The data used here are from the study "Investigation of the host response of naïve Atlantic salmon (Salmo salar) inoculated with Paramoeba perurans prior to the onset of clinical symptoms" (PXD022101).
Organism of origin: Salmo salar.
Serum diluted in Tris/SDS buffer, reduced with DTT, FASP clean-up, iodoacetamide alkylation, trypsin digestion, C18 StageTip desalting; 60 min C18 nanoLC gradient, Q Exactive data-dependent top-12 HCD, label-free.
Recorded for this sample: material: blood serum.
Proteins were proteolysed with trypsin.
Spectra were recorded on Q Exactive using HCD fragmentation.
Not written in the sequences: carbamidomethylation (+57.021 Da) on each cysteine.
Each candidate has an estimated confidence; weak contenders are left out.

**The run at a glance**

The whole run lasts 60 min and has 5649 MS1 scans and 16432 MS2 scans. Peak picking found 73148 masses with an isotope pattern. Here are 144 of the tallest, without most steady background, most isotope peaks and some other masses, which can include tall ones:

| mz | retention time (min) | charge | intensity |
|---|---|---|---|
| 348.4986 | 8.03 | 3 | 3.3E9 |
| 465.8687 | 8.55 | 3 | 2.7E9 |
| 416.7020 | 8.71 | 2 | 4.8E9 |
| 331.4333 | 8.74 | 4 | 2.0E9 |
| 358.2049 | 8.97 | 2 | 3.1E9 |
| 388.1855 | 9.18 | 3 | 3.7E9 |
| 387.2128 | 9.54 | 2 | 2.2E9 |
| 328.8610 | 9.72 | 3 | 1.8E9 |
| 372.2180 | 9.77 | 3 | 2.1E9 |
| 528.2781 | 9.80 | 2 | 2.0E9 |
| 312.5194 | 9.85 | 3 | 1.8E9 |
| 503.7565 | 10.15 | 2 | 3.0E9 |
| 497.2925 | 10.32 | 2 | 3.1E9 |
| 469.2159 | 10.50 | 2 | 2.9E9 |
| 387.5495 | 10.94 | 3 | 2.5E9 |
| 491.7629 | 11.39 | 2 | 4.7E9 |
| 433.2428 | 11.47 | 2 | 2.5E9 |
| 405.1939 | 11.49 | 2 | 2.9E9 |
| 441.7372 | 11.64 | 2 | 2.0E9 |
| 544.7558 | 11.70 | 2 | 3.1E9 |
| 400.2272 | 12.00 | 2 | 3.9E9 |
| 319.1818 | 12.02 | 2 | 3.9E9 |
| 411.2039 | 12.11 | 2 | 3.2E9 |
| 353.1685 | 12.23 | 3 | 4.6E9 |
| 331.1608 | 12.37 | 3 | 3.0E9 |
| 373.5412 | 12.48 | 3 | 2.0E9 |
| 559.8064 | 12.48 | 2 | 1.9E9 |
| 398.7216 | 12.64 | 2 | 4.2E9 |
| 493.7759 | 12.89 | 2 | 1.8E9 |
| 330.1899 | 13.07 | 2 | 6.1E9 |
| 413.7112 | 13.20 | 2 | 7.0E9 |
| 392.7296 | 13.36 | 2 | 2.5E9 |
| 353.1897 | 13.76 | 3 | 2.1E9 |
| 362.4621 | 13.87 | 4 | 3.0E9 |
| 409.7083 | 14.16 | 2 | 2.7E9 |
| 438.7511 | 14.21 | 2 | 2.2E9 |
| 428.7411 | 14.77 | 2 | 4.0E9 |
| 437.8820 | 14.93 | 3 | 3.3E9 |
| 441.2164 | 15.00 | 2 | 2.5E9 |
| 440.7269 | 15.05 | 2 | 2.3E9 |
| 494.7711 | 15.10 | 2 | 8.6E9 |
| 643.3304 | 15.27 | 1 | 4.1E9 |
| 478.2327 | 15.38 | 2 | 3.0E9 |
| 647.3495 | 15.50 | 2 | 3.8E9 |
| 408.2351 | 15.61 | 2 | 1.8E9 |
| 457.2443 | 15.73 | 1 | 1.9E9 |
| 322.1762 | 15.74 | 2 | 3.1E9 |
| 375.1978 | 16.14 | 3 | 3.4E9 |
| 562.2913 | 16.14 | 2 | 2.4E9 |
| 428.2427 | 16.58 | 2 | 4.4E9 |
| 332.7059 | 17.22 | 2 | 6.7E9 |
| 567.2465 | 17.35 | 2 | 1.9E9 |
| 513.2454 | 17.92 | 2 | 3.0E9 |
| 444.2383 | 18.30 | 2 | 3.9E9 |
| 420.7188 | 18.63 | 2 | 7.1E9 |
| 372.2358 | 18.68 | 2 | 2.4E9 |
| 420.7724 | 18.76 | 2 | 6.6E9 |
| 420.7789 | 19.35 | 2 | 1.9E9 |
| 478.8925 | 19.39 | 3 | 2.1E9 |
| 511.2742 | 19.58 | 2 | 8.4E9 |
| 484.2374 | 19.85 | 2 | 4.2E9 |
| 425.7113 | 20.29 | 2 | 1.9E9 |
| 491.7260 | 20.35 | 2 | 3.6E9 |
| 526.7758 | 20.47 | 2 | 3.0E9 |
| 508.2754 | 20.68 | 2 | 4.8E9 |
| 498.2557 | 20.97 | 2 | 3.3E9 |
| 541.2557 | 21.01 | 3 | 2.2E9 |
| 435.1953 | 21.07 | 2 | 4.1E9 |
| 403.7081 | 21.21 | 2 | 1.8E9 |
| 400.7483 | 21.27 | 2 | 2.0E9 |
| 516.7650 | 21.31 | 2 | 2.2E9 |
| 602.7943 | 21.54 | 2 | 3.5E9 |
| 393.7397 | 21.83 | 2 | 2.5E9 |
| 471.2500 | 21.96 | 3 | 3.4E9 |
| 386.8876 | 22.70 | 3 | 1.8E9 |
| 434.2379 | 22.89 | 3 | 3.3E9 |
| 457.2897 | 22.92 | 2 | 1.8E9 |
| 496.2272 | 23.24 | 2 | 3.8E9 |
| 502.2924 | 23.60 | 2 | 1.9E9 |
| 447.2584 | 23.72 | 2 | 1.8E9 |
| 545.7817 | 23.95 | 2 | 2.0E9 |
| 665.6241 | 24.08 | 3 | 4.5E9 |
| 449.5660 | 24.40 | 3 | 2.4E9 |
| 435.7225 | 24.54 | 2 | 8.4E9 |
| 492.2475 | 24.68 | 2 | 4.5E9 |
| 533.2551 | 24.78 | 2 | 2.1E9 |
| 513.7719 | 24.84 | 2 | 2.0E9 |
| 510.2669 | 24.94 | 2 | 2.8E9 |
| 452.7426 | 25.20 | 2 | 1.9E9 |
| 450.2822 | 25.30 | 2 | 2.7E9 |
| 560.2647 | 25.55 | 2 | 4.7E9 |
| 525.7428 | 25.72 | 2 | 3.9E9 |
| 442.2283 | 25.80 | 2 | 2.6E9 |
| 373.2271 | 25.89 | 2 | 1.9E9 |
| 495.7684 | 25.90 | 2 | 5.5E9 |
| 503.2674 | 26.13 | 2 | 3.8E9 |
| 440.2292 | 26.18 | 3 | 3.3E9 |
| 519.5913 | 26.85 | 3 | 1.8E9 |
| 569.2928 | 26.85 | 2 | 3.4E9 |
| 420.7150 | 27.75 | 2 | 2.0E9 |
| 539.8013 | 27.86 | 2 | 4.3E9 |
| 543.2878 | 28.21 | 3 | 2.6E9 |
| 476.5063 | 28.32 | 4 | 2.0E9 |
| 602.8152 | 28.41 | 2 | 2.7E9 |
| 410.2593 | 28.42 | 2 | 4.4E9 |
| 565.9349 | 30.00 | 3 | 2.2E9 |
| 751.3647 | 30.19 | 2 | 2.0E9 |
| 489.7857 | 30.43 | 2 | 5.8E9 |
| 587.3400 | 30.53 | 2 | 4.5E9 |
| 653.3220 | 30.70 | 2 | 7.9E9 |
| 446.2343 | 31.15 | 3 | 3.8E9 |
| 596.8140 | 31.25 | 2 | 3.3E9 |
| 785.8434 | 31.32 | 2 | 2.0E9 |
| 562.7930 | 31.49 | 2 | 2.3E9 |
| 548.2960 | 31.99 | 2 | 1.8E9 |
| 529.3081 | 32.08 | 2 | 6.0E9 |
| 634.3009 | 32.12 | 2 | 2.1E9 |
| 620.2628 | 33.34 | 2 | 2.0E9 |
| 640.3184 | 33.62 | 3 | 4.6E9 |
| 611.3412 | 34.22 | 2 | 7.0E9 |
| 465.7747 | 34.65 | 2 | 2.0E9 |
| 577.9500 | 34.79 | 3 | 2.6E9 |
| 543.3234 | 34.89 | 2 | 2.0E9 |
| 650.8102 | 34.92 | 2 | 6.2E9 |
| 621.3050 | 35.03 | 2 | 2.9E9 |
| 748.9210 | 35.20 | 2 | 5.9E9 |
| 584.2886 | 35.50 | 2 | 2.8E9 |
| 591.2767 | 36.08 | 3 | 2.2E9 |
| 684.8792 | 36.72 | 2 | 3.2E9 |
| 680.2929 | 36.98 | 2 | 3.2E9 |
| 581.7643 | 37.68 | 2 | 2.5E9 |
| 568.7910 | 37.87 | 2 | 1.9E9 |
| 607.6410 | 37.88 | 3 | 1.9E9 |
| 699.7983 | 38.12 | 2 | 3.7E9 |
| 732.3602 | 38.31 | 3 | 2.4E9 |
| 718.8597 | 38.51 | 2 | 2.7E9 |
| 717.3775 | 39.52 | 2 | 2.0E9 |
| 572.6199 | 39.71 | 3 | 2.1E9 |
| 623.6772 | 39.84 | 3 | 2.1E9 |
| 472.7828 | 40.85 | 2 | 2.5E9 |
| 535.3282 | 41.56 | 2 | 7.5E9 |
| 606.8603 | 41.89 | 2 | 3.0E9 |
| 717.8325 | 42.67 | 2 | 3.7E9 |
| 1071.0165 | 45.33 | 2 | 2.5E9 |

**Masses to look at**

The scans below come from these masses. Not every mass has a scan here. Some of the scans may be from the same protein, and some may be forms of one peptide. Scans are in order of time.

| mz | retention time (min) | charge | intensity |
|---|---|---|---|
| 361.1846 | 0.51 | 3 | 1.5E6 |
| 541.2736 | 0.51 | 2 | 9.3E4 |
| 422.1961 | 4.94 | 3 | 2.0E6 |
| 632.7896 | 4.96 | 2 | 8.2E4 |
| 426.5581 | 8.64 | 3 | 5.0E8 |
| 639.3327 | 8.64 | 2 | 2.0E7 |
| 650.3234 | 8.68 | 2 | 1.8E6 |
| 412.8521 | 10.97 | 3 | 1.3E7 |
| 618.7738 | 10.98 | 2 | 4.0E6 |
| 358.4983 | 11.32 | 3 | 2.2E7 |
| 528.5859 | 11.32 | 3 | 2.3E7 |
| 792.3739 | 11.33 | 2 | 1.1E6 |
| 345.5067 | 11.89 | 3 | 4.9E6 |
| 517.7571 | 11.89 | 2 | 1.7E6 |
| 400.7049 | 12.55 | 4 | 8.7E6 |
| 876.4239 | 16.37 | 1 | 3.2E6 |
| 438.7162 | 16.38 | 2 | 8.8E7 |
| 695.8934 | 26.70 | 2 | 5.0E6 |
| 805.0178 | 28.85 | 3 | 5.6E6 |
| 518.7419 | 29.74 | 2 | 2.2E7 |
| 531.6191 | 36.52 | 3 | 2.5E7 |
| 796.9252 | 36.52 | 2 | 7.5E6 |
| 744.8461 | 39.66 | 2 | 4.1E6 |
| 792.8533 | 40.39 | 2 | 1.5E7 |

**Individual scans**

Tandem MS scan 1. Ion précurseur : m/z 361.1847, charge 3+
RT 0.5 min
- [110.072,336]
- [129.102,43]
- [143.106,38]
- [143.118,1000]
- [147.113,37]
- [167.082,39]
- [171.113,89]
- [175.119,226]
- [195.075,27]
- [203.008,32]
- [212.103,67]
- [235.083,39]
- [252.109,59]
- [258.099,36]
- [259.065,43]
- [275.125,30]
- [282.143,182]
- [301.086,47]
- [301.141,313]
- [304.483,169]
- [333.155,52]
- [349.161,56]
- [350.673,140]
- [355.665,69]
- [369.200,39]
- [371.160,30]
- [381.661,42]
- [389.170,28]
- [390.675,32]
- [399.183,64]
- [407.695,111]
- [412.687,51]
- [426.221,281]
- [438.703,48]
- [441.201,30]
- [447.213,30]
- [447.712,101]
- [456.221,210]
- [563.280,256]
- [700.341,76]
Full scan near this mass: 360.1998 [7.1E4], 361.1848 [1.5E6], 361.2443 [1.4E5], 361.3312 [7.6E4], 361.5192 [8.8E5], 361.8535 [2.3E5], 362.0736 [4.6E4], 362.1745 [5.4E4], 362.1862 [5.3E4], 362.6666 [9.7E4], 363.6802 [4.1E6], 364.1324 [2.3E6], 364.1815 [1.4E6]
Match: GIPNHHGGHR 99%
Interpreted peaks: 175.119: y1 +R | 369.200: y3 +GH | 426.221: y4 +G | 563.280: y5 +H | 282.143: y5^2 | 700.341: y6 +H | 350.673: y6^2 | 407.695: y7^2 +N | 456.221: y8^2 +P | 304.483: y8^3 | 171.113: b2 +GI | 399.183: y7-17^2 | 447.712: y8-17^2 | 143.118: a2 | 212.103: PN internal | 252.109: NH internal | 275.125: HH internal | 349.161: PNH internal | 389.170: NHH internal | 110.072: imm H

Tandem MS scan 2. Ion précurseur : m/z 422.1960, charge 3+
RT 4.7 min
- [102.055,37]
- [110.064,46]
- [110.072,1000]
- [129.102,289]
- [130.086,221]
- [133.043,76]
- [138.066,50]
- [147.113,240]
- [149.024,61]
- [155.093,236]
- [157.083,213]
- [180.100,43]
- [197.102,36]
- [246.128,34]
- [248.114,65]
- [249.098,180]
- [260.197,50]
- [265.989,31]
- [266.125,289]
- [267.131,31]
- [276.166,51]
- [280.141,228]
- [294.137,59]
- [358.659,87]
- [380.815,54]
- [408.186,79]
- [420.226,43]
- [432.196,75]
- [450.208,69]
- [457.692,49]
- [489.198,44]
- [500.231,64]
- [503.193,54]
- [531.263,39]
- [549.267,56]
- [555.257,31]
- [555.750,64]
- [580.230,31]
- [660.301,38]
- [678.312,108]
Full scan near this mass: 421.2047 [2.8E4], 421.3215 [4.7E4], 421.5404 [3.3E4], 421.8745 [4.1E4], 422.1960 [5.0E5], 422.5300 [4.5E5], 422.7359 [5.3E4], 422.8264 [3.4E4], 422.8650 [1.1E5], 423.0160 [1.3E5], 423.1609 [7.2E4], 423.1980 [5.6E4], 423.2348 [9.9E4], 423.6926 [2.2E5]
Match: HQPSHEECIK 99%
Interpreted peaks: 147.113: y1 +K | 260.197: y2 +I | 420.226: y3 +C | 549.267: y4 +E | 678.312: y5 +E | 408.186: y6^2 +H | 500.231: y8^2 +PS | 266.125: b2 +HQ | 450.208: b4 +PS | 294.137: b5^2 +H | 358.659: b6^2 +E | 503.193: b8^2 +EC | 129.102: y1-18 | 130.086: y1-17 | 531.263: y4-18 | 660.301: y5-18 | 555.257: y9-18^2 | 555.750: y9-17^2 | 248.114: b2-18 | 249.098: b2-17 | 432.196: b4-18 | 102.055: imm E | 110.072: imm H | 133.043: imm C(cam)

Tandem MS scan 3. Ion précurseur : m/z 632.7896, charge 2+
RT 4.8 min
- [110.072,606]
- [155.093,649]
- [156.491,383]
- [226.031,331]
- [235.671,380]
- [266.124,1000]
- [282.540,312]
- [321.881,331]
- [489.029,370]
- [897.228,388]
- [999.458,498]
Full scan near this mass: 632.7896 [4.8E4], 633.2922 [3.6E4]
Match: HQPSHEECIK 60%
Interpreted peaks: 999.458: y8 | 266.124: b2 +HQ | 110.072: imm H

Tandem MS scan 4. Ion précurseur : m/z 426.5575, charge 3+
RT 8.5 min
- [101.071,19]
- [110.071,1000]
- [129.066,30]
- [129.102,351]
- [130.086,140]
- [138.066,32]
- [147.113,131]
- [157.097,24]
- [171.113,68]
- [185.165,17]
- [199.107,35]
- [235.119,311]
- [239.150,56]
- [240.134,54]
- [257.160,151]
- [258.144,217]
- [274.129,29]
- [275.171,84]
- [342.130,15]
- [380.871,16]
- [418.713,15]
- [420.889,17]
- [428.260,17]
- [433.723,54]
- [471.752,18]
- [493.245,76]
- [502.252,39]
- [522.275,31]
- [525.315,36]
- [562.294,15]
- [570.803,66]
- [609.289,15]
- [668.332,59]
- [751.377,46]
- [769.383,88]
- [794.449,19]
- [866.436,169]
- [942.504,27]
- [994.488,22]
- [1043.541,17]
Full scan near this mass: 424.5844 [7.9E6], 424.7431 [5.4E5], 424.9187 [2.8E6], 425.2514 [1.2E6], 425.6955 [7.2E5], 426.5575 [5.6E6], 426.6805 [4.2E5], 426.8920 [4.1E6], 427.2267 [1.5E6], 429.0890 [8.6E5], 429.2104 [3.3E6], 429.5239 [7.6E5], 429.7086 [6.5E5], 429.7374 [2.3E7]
Match: HPTGLRPEDQK 99%
Interpreted peaks: 147.113: y1 +K | 275.171: y2 +Q | 942.504: y8 | 471.752: y8^2 | 1043.541: y9 +T | 522.275: y9^2 | 570.803: y10^2 +P | 380.871: y10^3 | 235.119: b2 +HP | 502.252: b9^2 | 129.102: y1-18 | 130.086: y1-17 | 257.160: y2-18 | 258.144: y2-17 | 562.294: y10-17^2 | 493.245: b9-18^2 | 171.113: GL internal | 199.107: PT internal | 342.130: PED internal | 428.260: TGLR internal | 525.315: PTGLR internal | 101.071: imm Q | 110.071: imm H

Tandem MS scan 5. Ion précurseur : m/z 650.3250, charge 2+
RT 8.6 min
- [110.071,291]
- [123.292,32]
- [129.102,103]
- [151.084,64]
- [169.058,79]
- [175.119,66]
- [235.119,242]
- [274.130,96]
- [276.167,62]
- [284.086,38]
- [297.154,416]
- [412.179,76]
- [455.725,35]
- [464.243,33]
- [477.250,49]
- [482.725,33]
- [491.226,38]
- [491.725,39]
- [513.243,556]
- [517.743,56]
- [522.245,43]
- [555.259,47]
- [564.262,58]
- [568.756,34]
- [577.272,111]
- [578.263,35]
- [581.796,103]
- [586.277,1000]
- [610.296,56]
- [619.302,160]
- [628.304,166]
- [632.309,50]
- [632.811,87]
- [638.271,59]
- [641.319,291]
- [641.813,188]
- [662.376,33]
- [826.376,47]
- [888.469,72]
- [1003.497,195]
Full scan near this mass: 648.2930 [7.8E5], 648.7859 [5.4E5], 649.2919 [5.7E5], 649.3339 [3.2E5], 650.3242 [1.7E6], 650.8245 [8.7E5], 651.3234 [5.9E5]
Compared with scan 4, the neutral mass is about 21.98 Da heavier. Shared peaks include scan 4's b2. Shifted by that mass, divided by the ion's charge: that scan's b9^2 to 513.243, y10^2 to 581.796.
Match: HPTGLRPEDQK and a sodium ion in place of a proton (+21.982 Da), position not fixed by the fragments 90%
Interpreted peaks: 412.179: y3 +D[+21.9819]QK | 638.271: y5 +PE | 581.796: y10^2 | 235.119: b2 +HP | 662.376: b6 | 888.469: b8 +PE | 513.243: b9^2 +D[+21.9819] | 577.272: b10^2 +Q | 129.102: y1-18 | 568.756: b10-17^2 | 641.319: precursor-18^2 | 641.813: precursor-17^2 | 110.071: imm H

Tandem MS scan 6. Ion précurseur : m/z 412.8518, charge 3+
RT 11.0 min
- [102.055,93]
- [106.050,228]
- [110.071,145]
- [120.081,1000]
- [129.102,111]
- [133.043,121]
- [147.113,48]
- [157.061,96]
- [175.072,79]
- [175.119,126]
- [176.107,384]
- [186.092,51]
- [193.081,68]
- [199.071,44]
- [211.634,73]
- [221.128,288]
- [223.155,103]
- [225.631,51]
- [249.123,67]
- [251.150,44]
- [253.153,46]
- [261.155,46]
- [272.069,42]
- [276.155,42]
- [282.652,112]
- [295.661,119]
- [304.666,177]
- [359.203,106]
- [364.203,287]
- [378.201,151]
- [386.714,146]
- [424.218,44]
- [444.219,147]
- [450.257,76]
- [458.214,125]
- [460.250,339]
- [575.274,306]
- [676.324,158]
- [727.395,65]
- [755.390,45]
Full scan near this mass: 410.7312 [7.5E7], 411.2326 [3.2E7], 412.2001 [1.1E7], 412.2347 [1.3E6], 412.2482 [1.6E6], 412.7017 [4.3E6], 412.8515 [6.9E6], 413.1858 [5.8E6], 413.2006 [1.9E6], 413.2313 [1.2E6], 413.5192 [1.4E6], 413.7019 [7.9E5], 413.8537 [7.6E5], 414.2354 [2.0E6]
Match: RVGHTGFCESS 99%
Interpreted peaks: 106.050: y1 +S | 193.081: y2 +S | 450.257: b4 | 225.631: b4^2 | 276.155: b5^2 +T | 304.666: b6^2 +G | 755.390: b7 +F | 378.201: b7^2 | 458.214: b8^2 +C | 175.072: y2-18 | 120.081: b2-17^2 | 295.661: b6-18^2 | 727.395: a7 | 102.055: imm E | 110.071: imm H | 133.043: imm C(cam)

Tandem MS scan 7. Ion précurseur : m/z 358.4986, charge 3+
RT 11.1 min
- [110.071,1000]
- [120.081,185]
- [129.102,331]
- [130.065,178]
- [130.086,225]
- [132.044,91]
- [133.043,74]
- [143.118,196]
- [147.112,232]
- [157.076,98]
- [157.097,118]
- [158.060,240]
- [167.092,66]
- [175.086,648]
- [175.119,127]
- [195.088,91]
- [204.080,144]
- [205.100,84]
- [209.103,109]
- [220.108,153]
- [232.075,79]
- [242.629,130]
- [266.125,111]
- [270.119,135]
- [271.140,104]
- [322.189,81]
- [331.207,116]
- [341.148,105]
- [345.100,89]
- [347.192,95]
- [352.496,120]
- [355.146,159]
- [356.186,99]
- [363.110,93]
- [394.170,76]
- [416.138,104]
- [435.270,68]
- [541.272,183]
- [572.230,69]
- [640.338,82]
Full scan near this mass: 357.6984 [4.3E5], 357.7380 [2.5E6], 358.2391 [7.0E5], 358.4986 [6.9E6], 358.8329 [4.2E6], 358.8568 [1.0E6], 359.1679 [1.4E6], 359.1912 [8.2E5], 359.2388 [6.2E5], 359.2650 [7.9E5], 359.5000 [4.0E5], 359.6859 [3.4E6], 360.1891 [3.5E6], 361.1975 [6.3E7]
Match: no peptide assigned

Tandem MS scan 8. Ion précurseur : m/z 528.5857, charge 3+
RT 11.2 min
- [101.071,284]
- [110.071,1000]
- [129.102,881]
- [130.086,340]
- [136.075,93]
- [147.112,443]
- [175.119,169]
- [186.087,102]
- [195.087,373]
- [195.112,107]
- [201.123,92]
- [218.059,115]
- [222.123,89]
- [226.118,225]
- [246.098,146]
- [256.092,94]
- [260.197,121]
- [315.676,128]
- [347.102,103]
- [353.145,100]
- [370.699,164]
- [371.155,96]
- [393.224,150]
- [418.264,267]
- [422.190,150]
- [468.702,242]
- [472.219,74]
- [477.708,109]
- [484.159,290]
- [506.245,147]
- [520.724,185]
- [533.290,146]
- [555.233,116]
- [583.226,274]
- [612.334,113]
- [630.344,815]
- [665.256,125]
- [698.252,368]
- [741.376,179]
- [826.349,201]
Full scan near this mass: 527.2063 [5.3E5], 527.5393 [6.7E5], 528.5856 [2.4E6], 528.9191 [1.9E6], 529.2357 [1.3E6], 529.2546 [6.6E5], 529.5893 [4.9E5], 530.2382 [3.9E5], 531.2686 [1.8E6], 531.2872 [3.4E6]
Match: HGCEVDKQPDGTLK 99%
Interpreted peaks: 147.112: y1 +K | 260.197: y2 +L | 418.264: y4 +GT | 533.290: y5 +D | 630.344: y6 +P | 315.676: y6^2 | 195.087: b2 +HG | 484.159: b4 +CE | 583.226: b5 +V | 698.252: b6 +D | 826.349: b7 +K | 477.708: b8^2 +Q | 129.102: y1-18 | 130.086: y1-17 | 201.123: y4-17^2 | 612.334: y6-18 | 741.376: y7-17 | 370.699: y7-18^2 | 468.702: b8-18^2 | 555.233: a5 | 218.059: GC internal | 226.118: QP internal | 347.102: GCE internal | 371.155: PDGT internal | 101.071: imm Q | 110.071: imm H

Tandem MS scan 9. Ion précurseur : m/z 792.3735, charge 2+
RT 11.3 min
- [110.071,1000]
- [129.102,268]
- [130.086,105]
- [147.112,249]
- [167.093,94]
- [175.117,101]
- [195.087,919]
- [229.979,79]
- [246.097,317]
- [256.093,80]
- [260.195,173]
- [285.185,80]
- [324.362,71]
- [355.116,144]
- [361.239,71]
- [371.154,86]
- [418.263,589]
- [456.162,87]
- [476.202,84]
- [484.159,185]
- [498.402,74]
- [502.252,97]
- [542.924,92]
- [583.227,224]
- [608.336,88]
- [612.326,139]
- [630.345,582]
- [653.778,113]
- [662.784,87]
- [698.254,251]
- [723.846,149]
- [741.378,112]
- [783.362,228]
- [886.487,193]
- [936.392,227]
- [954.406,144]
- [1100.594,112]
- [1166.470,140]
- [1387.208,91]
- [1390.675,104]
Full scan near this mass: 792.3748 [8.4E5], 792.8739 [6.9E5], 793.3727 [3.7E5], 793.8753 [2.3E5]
The same neutral mass as scan 8, in a different charge state and at about the same time. The peaks in common include that scan's b2, b4, b5, b6, y1, y2, y4 and y6.
Match: HGCEVDKQPDGTLK 99%
Interpreted peaks: 147.112: y1 +K | 260.195: y2 +L | 361.239: y3 +T | 418.263: y4 +G | 630.345: y6 +PD | 886.487: y8 +KQ | 1100.594: y10 +VD | 723.846: y13^2 +GCE | 195.087: b2 +HG | 355.116: b3 +C | 484.159: b4 +E | 583.227: b5 +V | 698.254: b6 +D | 954.406: b8 +KQ | 1166.470: b10 +PD | 662.784: b12^2 +GT | 129.102: y1-18 | 130.086: y1-17 | 612.326: y6-18 | 741.378: y7-17 | 936.392: b8-18 | 653.778: b12-18^2 | 167.093: a2 | 456.162: a4 | 783.362: precursor-18^2 | 371.154: PDGT internal | 110.071: imm H

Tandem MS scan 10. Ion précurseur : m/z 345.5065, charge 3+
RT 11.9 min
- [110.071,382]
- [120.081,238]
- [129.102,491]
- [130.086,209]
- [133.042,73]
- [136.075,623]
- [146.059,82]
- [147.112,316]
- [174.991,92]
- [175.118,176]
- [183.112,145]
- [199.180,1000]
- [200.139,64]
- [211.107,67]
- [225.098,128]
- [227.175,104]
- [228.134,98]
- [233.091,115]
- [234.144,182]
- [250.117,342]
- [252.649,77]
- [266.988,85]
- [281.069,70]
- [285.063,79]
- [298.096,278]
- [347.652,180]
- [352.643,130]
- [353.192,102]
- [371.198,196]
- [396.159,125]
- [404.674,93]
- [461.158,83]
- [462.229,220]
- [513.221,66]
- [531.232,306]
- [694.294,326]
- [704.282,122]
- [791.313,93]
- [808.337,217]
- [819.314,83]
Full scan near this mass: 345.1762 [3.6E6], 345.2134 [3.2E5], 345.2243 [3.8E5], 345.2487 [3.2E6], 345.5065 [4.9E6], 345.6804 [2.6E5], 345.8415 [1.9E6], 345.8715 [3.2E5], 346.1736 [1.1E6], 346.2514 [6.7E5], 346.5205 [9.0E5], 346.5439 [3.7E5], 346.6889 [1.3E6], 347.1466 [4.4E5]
Match: LINYCHSK 99%
Interpreted peaks: 147.112: y1 +K | 234.144: y2 +S | 531.232: y4 +CH | 694.294: y5 +Y | 347.652: y5^2 | 808.337: y6 +N | 404.674: y6^2 | 227.175: b2 +LI | 129.102: y1-18 | 130.086: y1-17 | 353.192: y3-18 | 513.221: y4-18 | 791.313: y6-17 | 396.159: y6-17^2 | 199.180: a2 | 200.139: IN-28 internal | 225.098: HS internal | 228.134: IN internal | 298.096: CH internal | 461.158: YCH internal | 110.071: imm H | 133.042: imm C(cam) | 136.075: imm Y

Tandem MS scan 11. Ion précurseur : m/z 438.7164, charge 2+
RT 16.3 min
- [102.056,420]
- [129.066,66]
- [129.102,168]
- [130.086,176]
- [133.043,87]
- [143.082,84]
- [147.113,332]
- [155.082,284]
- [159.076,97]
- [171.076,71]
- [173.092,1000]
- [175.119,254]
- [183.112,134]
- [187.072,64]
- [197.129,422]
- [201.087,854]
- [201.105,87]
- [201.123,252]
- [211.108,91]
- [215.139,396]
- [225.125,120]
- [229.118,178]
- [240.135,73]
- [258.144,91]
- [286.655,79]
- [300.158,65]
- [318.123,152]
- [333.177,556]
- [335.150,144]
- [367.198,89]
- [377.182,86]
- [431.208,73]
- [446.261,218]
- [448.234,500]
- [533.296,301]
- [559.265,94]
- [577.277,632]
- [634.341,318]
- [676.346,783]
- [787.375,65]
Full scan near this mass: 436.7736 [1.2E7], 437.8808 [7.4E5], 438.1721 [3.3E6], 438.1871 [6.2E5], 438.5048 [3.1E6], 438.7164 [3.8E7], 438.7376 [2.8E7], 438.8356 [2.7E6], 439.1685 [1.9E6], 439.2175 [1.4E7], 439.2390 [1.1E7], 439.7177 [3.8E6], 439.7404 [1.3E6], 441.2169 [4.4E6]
Match: AEVELCR 85%
Interpreted peaks: 175.119: y1 +R | 335.150: y2 +C | 448.234: y3 +L | 577.277: y4 +E | 676.346: y5 +V | 201.087: b2 +AE | 300.158: b3 +V | 318.123: y2-17 | 431.208: y3-17 | 559.265: y4-18 | 787.375: y6-18 | 173.092: a2 | 201.123: EV-28 internal | 211.108: EV-18 internal | 229.118: EV internal | 102.056: imm E | 133.043: imm C(cam)

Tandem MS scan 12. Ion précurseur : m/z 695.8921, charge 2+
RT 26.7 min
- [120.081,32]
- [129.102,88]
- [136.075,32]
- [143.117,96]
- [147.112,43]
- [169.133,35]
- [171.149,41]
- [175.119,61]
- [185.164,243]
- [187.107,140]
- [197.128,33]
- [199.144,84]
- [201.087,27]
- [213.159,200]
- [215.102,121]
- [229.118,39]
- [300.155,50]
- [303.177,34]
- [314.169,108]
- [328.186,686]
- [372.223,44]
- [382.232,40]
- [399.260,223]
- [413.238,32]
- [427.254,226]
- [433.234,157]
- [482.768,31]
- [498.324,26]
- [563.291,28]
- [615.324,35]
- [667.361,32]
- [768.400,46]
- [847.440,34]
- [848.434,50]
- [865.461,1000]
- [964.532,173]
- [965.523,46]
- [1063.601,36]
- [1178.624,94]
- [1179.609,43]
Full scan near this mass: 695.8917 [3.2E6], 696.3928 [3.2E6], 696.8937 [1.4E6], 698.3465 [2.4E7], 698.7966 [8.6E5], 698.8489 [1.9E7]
Match: VLDVVPTNIHQR 99%
Interpreted peaks: 175.119: y1 +R | 303.177: y2 +Q | 667.361: y5 +NIH | 865.461: y7 +PT | 433.234: y7^2 | 964.532: y8 +V | 482.768: y8^2 | 1063.601: y9 +V | 1178.624: y10 +D | 213.159: b2 +VL | 328.186: b3 +D | 427.254: b4 +V | 848.434: y7-17 | 185.164: a2 | 399.260: a4 | 169.133: VP-28 internal | 171.149: VV-28 internal | 187.107: DV-28 internal | 197.128: VP internal | 199.144: VV internal | 215.102: DV internal | 229.118: LD internal | 314.169: DVV internal | 563.291: PTNIH internal

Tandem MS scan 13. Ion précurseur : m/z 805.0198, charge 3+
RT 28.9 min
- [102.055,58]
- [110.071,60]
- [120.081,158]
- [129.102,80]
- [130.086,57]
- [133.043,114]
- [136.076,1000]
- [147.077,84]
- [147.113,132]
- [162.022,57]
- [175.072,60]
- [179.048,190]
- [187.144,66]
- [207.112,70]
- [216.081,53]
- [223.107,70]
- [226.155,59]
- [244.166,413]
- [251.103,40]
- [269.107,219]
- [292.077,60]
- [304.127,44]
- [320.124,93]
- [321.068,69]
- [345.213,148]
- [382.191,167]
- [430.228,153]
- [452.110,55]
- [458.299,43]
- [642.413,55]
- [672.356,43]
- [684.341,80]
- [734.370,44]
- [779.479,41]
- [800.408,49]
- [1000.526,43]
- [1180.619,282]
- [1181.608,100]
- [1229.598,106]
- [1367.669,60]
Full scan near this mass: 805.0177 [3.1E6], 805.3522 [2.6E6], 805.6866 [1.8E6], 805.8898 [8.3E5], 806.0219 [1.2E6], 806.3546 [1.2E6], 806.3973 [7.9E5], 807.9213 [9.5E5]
Match: SSYGTCCMVSEENEHAIITPK 90%
Interpreted peaks: 147.113: y1 +K | 244.166: y2 +P | 345.213: y3 +T | 458.299: y4 +I | 642.413: y6 +AI | 779.479: y7 +H | 1367.669: y12 | 684.341: y12^2 | 175.072: b2 +SS | 129.102: y1-18 | 130.086: y1-17 | 226.155: y2-18 | 320.124: b3-18 | 147.077: a2 | 223.107: SY-28 internal | 251.103: SY internal | 292.077: CM internal | 321.068: CC internal | 452.110: CCM internal | 102.055: imm E | 110.071: imm H | 133.043: imm C(cam) | 136.076: imm Y

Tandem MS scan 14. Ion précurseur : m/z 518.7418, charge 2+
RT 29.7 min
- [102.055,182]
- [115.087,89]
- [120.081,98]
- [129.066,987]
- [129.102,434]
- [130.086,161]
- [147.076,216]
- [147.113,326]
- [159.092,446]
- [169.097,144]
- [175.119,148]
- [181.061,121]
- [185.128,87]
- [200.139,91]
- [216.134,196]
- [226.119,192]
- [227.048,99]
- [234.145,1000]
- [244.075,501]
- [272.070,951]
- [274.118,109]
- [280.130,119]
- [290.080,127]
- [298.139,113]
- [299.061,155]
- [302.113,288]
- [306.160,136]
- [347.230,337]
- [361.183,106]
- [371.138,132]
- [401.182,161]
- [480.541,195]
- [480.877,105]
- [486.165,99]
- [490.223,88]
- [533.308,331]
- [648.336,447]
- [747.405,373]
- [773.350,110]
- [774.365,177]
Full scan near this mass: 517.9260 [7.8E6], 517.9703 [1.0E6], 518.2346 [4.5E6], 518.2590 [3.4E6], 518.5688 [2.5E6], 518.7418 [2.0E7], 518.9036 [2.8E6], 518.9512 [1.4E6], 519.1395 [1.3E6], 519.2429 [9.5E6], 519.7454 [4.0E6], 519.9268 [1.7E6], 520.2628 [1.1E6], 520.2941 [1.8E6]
Match: ECVDWLSK 99%
Interpreted peaks: 147.113: y1 +K | 234.145: y2 +S | 347.230: y3 +L | 533.308: y4 +W | 648.336: y5 +D | 747.405: y6 +V | 290.080: b2 +EC | 129.102: y1-18 | 130.086: y1-17 | 216.134: y2-18 | 272.070: b2-18 | 371.138: b3-18 | 486.165: b4-18 | 102.055: a1 | 274.118: DW-28 internal | 302.113: DW internal | 401.182: VDW internal | 159.092: imm W

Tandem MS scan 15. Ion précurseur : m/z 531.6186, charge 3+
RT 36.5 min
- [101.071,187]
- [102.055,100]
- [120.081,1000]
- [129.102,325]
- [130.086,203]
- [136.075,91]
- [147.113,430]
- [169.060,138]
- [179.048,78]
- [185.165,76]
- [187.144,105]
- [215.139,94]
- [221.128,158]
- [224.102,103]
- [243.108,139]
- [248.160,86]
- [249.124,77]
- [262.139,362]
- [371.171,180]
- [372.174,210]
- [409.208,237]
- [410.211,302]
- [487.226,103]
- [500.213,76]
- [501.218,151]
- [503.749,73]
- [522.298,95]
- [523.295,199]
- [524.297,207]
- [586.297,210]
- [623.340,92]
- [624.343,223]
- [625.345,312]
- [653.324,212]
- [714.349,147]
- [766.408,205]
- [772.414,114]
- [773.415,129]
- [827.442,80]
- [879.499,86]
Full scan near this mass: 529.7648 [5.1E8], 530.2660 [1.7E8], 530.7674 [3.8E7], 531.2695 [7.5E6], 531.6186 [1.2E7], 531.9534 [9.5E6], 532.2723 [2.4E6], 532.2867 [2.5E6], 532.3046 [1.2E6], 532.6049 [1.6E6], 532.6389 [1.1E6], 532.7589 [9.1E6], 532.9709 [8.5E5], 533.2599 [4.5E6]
Match: KWDGVQILNQYTK 99%
Interpreted peaks: 147.113: y1 +K | 248.160: y2 +T | 653.324: y5 +NQY | 766.408: y6 +L | 879.499: y7 +I | 487.226: b4 | 586.297: b5 +V | 714.349: b6 +Q | 827.442: b7 +I | 129.102: y1-18 | 130.086: y1-17 | 101.071: imm Q | 136.075: imm Y

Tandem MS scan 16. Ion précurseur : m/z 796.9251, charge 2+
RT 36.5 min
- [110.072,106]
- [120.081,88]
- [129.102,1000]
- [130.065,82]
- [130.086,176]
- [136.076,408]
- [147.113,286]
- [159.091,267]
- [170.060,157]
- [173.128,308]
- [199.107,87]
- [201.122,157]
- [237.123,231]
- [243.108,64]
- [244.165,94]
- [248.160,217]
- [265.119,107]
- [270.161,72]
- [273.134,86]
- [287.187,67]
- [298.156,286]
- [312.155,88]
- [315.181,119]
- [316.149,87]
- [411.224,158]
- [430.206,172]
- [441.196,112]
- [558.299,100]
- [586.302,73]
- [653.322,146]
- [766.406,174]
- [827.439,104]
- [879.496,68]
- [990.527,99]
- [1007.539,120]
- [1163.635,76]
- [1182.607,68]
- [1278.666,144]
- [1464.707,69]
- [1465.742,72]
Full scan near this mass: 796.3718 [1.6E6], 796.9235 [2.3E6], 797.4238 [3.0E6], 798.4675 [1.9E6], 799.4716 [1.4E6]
Same neutral mass as scan 15, in a different charge state and at about the same time. Shared peaks include scan 15's b5, b7, y1, y2, y5, y6 and y7.
Match: KWDGVQILNQYTK 99%
Interpreted peaks: 147.113: y1 +K | 248.160: y2 +T | 411.224: y3 +Y | 653.322: y5 +NQ | 766.406: y6 +L | 879.496: y7 +I | 1007.539: y8 +Q | 1163.635: y10 +GV | 1278.666: y11 +D | 315.181: b2 +KW | 430.206: b3 +D | 586.302: b5 +GV | 827.439: b7 +QI | 1182.607: b10 +LNQ | 129.102: y1-18 | 130.086: y1-17 | 990.527: y8-17 | 298.156: b2-17 | 287.187: a2 | 558.299: a5 | 237.123: YT-28 internal | 243.108: NQ internal | 265.119: YT internal | 136.076: imm Y | 159.091: imm W

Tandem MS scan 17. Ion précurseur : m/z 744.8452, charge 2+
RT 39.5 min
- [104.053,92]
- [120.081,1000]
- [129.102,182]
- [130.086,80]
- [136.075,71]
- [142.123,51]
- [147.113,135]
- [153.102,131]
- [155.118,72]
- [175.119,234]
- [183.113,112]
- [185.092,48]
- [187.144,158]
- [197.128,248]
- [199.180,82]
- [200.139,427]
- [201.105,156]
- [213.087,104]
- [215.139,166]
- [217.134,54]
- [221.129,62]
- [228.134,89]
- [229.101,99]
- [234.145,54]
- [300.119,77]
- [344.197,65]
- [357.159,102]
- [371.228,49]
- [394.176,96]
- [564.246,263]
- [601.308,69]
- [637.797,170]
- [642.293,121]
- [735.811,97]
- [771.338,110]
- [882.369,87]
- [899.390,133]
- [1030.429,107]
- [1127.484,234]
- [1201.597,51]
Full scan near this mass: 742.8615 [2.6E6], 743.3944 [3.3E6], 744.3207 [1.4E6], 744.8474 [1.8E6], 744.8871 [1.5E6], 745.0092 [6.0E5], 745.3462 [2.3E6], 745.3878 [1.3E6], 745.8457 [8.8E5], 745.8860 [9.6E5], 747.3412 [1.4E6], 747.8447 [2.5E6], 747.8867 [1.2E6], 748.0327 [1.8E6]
Match: LTFPMQETFCSK 99%
Interpreted peaks: 147.113: y1 +K | 234.145: y2 +S | 394.176: y3 +C | 642.293: y5 +TF | 771.338: y6 +E | 899.390: y7 +Q | 1030.429: y8 +M | 1127.484: y9 +P | 564.246: y9^2 | 215.139: b2 +LT | 129.102: y1-18 | 130.086: y1-17 | 882.369: y7-17 | 197.128: b2-18 | 344.197: b3-18 | 187.144: a2 | 201.105: PM-28 internal | 229.101: PM internal | 357.159: PMQ internal | 104.053: imm M | 120.081: imm F

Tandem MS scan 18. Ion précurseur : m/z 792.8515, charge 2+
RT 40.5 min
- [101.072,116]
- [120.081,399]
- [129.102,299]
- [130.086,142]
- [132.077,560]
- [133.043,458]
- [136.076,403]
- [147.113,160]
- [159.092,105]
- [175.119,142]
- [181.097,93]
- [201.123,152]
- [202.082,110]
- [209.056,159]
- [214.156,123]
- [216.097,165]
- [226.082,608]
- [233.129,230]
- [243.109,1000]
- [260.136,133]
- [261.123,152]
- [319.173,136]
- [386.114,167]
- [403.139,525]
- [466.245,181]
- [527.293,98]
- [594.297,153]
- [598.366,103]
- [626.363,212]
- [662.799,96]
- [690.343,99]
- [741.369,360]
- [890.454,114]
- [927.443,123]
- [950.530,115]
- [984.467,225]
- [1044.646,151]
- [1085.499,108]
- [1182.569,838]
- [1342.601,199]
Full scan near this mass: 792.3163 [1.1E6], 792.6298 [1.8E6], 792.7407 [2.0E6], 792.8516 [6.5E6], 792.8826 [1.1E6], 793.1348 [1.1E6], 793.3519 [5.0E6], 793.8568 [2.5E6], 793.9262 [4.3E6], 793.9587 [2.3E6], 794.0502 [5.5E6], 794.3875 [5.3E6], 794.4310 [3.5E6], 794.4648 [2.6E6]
Match: NQCPTGWFQFGSR 99%
Interpreted peaks: 175.119: y1 +R | 319.173: y3 +GS | 466.245: y4 +F | 594.297: y5 +Q | 741.369: y6 +F | 927.443: y7 +W | 984.467: y8 +G | 1182.569: y10 +PT | 1342.601: y11 +C | 243.109: b2 +NQ | 403.139: b3 +C | 662.799: y11-18^2 | 226.082: b2-17 | 386.114: b3-17 | 101.072: imm Q | 120.081: imm F | 133.043: imm C(cam) | 159.092: imm W

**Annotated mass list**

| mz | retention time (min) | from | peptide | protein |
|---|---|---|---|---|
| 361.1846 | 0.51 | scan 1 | GIPNHHGGHR | Vitronectin (A0A1S3NSE7) |
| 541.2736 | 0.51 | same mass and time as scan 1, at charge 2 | GIPNHHGGHR | Vitronectin (A0A1S3NSE7) |
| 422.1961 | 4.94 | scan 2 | HQPSHEECIK | Vitronectin (A0A1S3NSE7) |
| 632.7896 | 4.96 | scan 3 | HQPSHEECIK (uncertain) | Vitronectin (A0A1S3NSE7), if the peptide is right |
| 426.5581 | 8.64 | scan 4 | HPTGLRPEDQK | Plasma retinol-binding protein II (A0A1S3NEB8) |
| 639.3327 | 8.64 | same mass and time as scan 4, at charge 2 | HPTGLRPEDQK | Plasma retinol-binding protein II (A0A1S3NEB8) |
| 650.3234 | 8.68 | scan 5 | HPTGLRPEDQK with a sodium ion in place of a proton (+21.982 Da); the site is not settled | Plasma retinol-binding protein II (A0A1S3NEB8) |
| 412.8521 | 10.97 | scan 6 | RVGHTGFCESS | a variant or close relative of Plasma retinol-binding protein II (A0A1S3NEB8) |
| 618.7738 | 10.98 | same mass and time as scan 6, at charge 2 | RVGHTGFCESS | a variant or close relative of Plasma retinol-binding protein II (A0A1S3NEB8) |
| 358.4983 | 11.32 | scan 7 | unknown | - |
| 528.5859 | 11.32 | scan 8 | HGCEVDKQPDGTLK | Sasa-ZBA |
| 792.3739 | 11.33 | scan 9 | HGCEVDKQPDGTLK | Sasa-ZBA |
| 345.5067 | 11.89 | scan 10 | LINYCHSK | aldose reductase (A0A1S3MYQ1) |
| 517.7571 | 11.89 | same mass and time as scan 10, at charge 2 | LINYCHSK | aldose reductase (A0A1S3MYQ1) |
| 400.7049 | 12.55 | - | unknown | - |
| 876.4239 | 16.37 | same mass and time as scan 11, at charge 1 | AEVELCR | - |
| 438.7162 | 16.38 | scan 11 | AEVELCR | - |
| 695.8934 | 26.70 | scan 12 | VLDVVPTNIHQR | fbp2 |
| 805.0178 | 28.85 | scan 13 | SSYGTCCMVSEENEHAIITPK | fbp2 |
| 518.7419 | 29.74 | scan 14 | ECVDWLSK | Sasa-ZBA |
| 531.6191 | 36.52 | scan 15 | KWDGVQILNQYTK | Sasa-ZBA |
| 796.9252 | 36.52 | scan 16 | KWDGVQILNQYTK | Sasa-ZBA |
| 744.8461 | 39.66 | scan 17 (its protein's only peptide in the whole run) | LTFPMQETFCSK | Cathelicidin isoform X1 (A0A1S3R2M8) (rests on one peptide) |
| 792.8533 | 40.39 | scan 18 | NQCPTGWFQFGSR | AJL2 |

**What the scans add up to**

- Scans 1 and 2: 2 peptides of Vitronectin (LOC106581031, A0A1S3NSE7). These scans cover residues 371-380 and 411-420 of its 680 residues. Scan 3 may belong here too.
- Scans 4, 5 and 6: 2 peptides of Plasma retinol-binding protein II (LOC106578982, A0A1S3NEB8) or of its close relatives.
- Scans 8, 9, 14, 15 and 16: 3 peptides of MHC class I antigen (Sasa-ZBA, D0UGE1). These scans cover residues 121-134, 172-184 and 190-197 of its 346 residues.
- Scans 12 and 13: 2 peptides of Fructose-1,6-bisphosphatase isozyme 2 (fbp2, B5DGL9). These scans cover residues 90-110 and 308-319 of its 341 residues.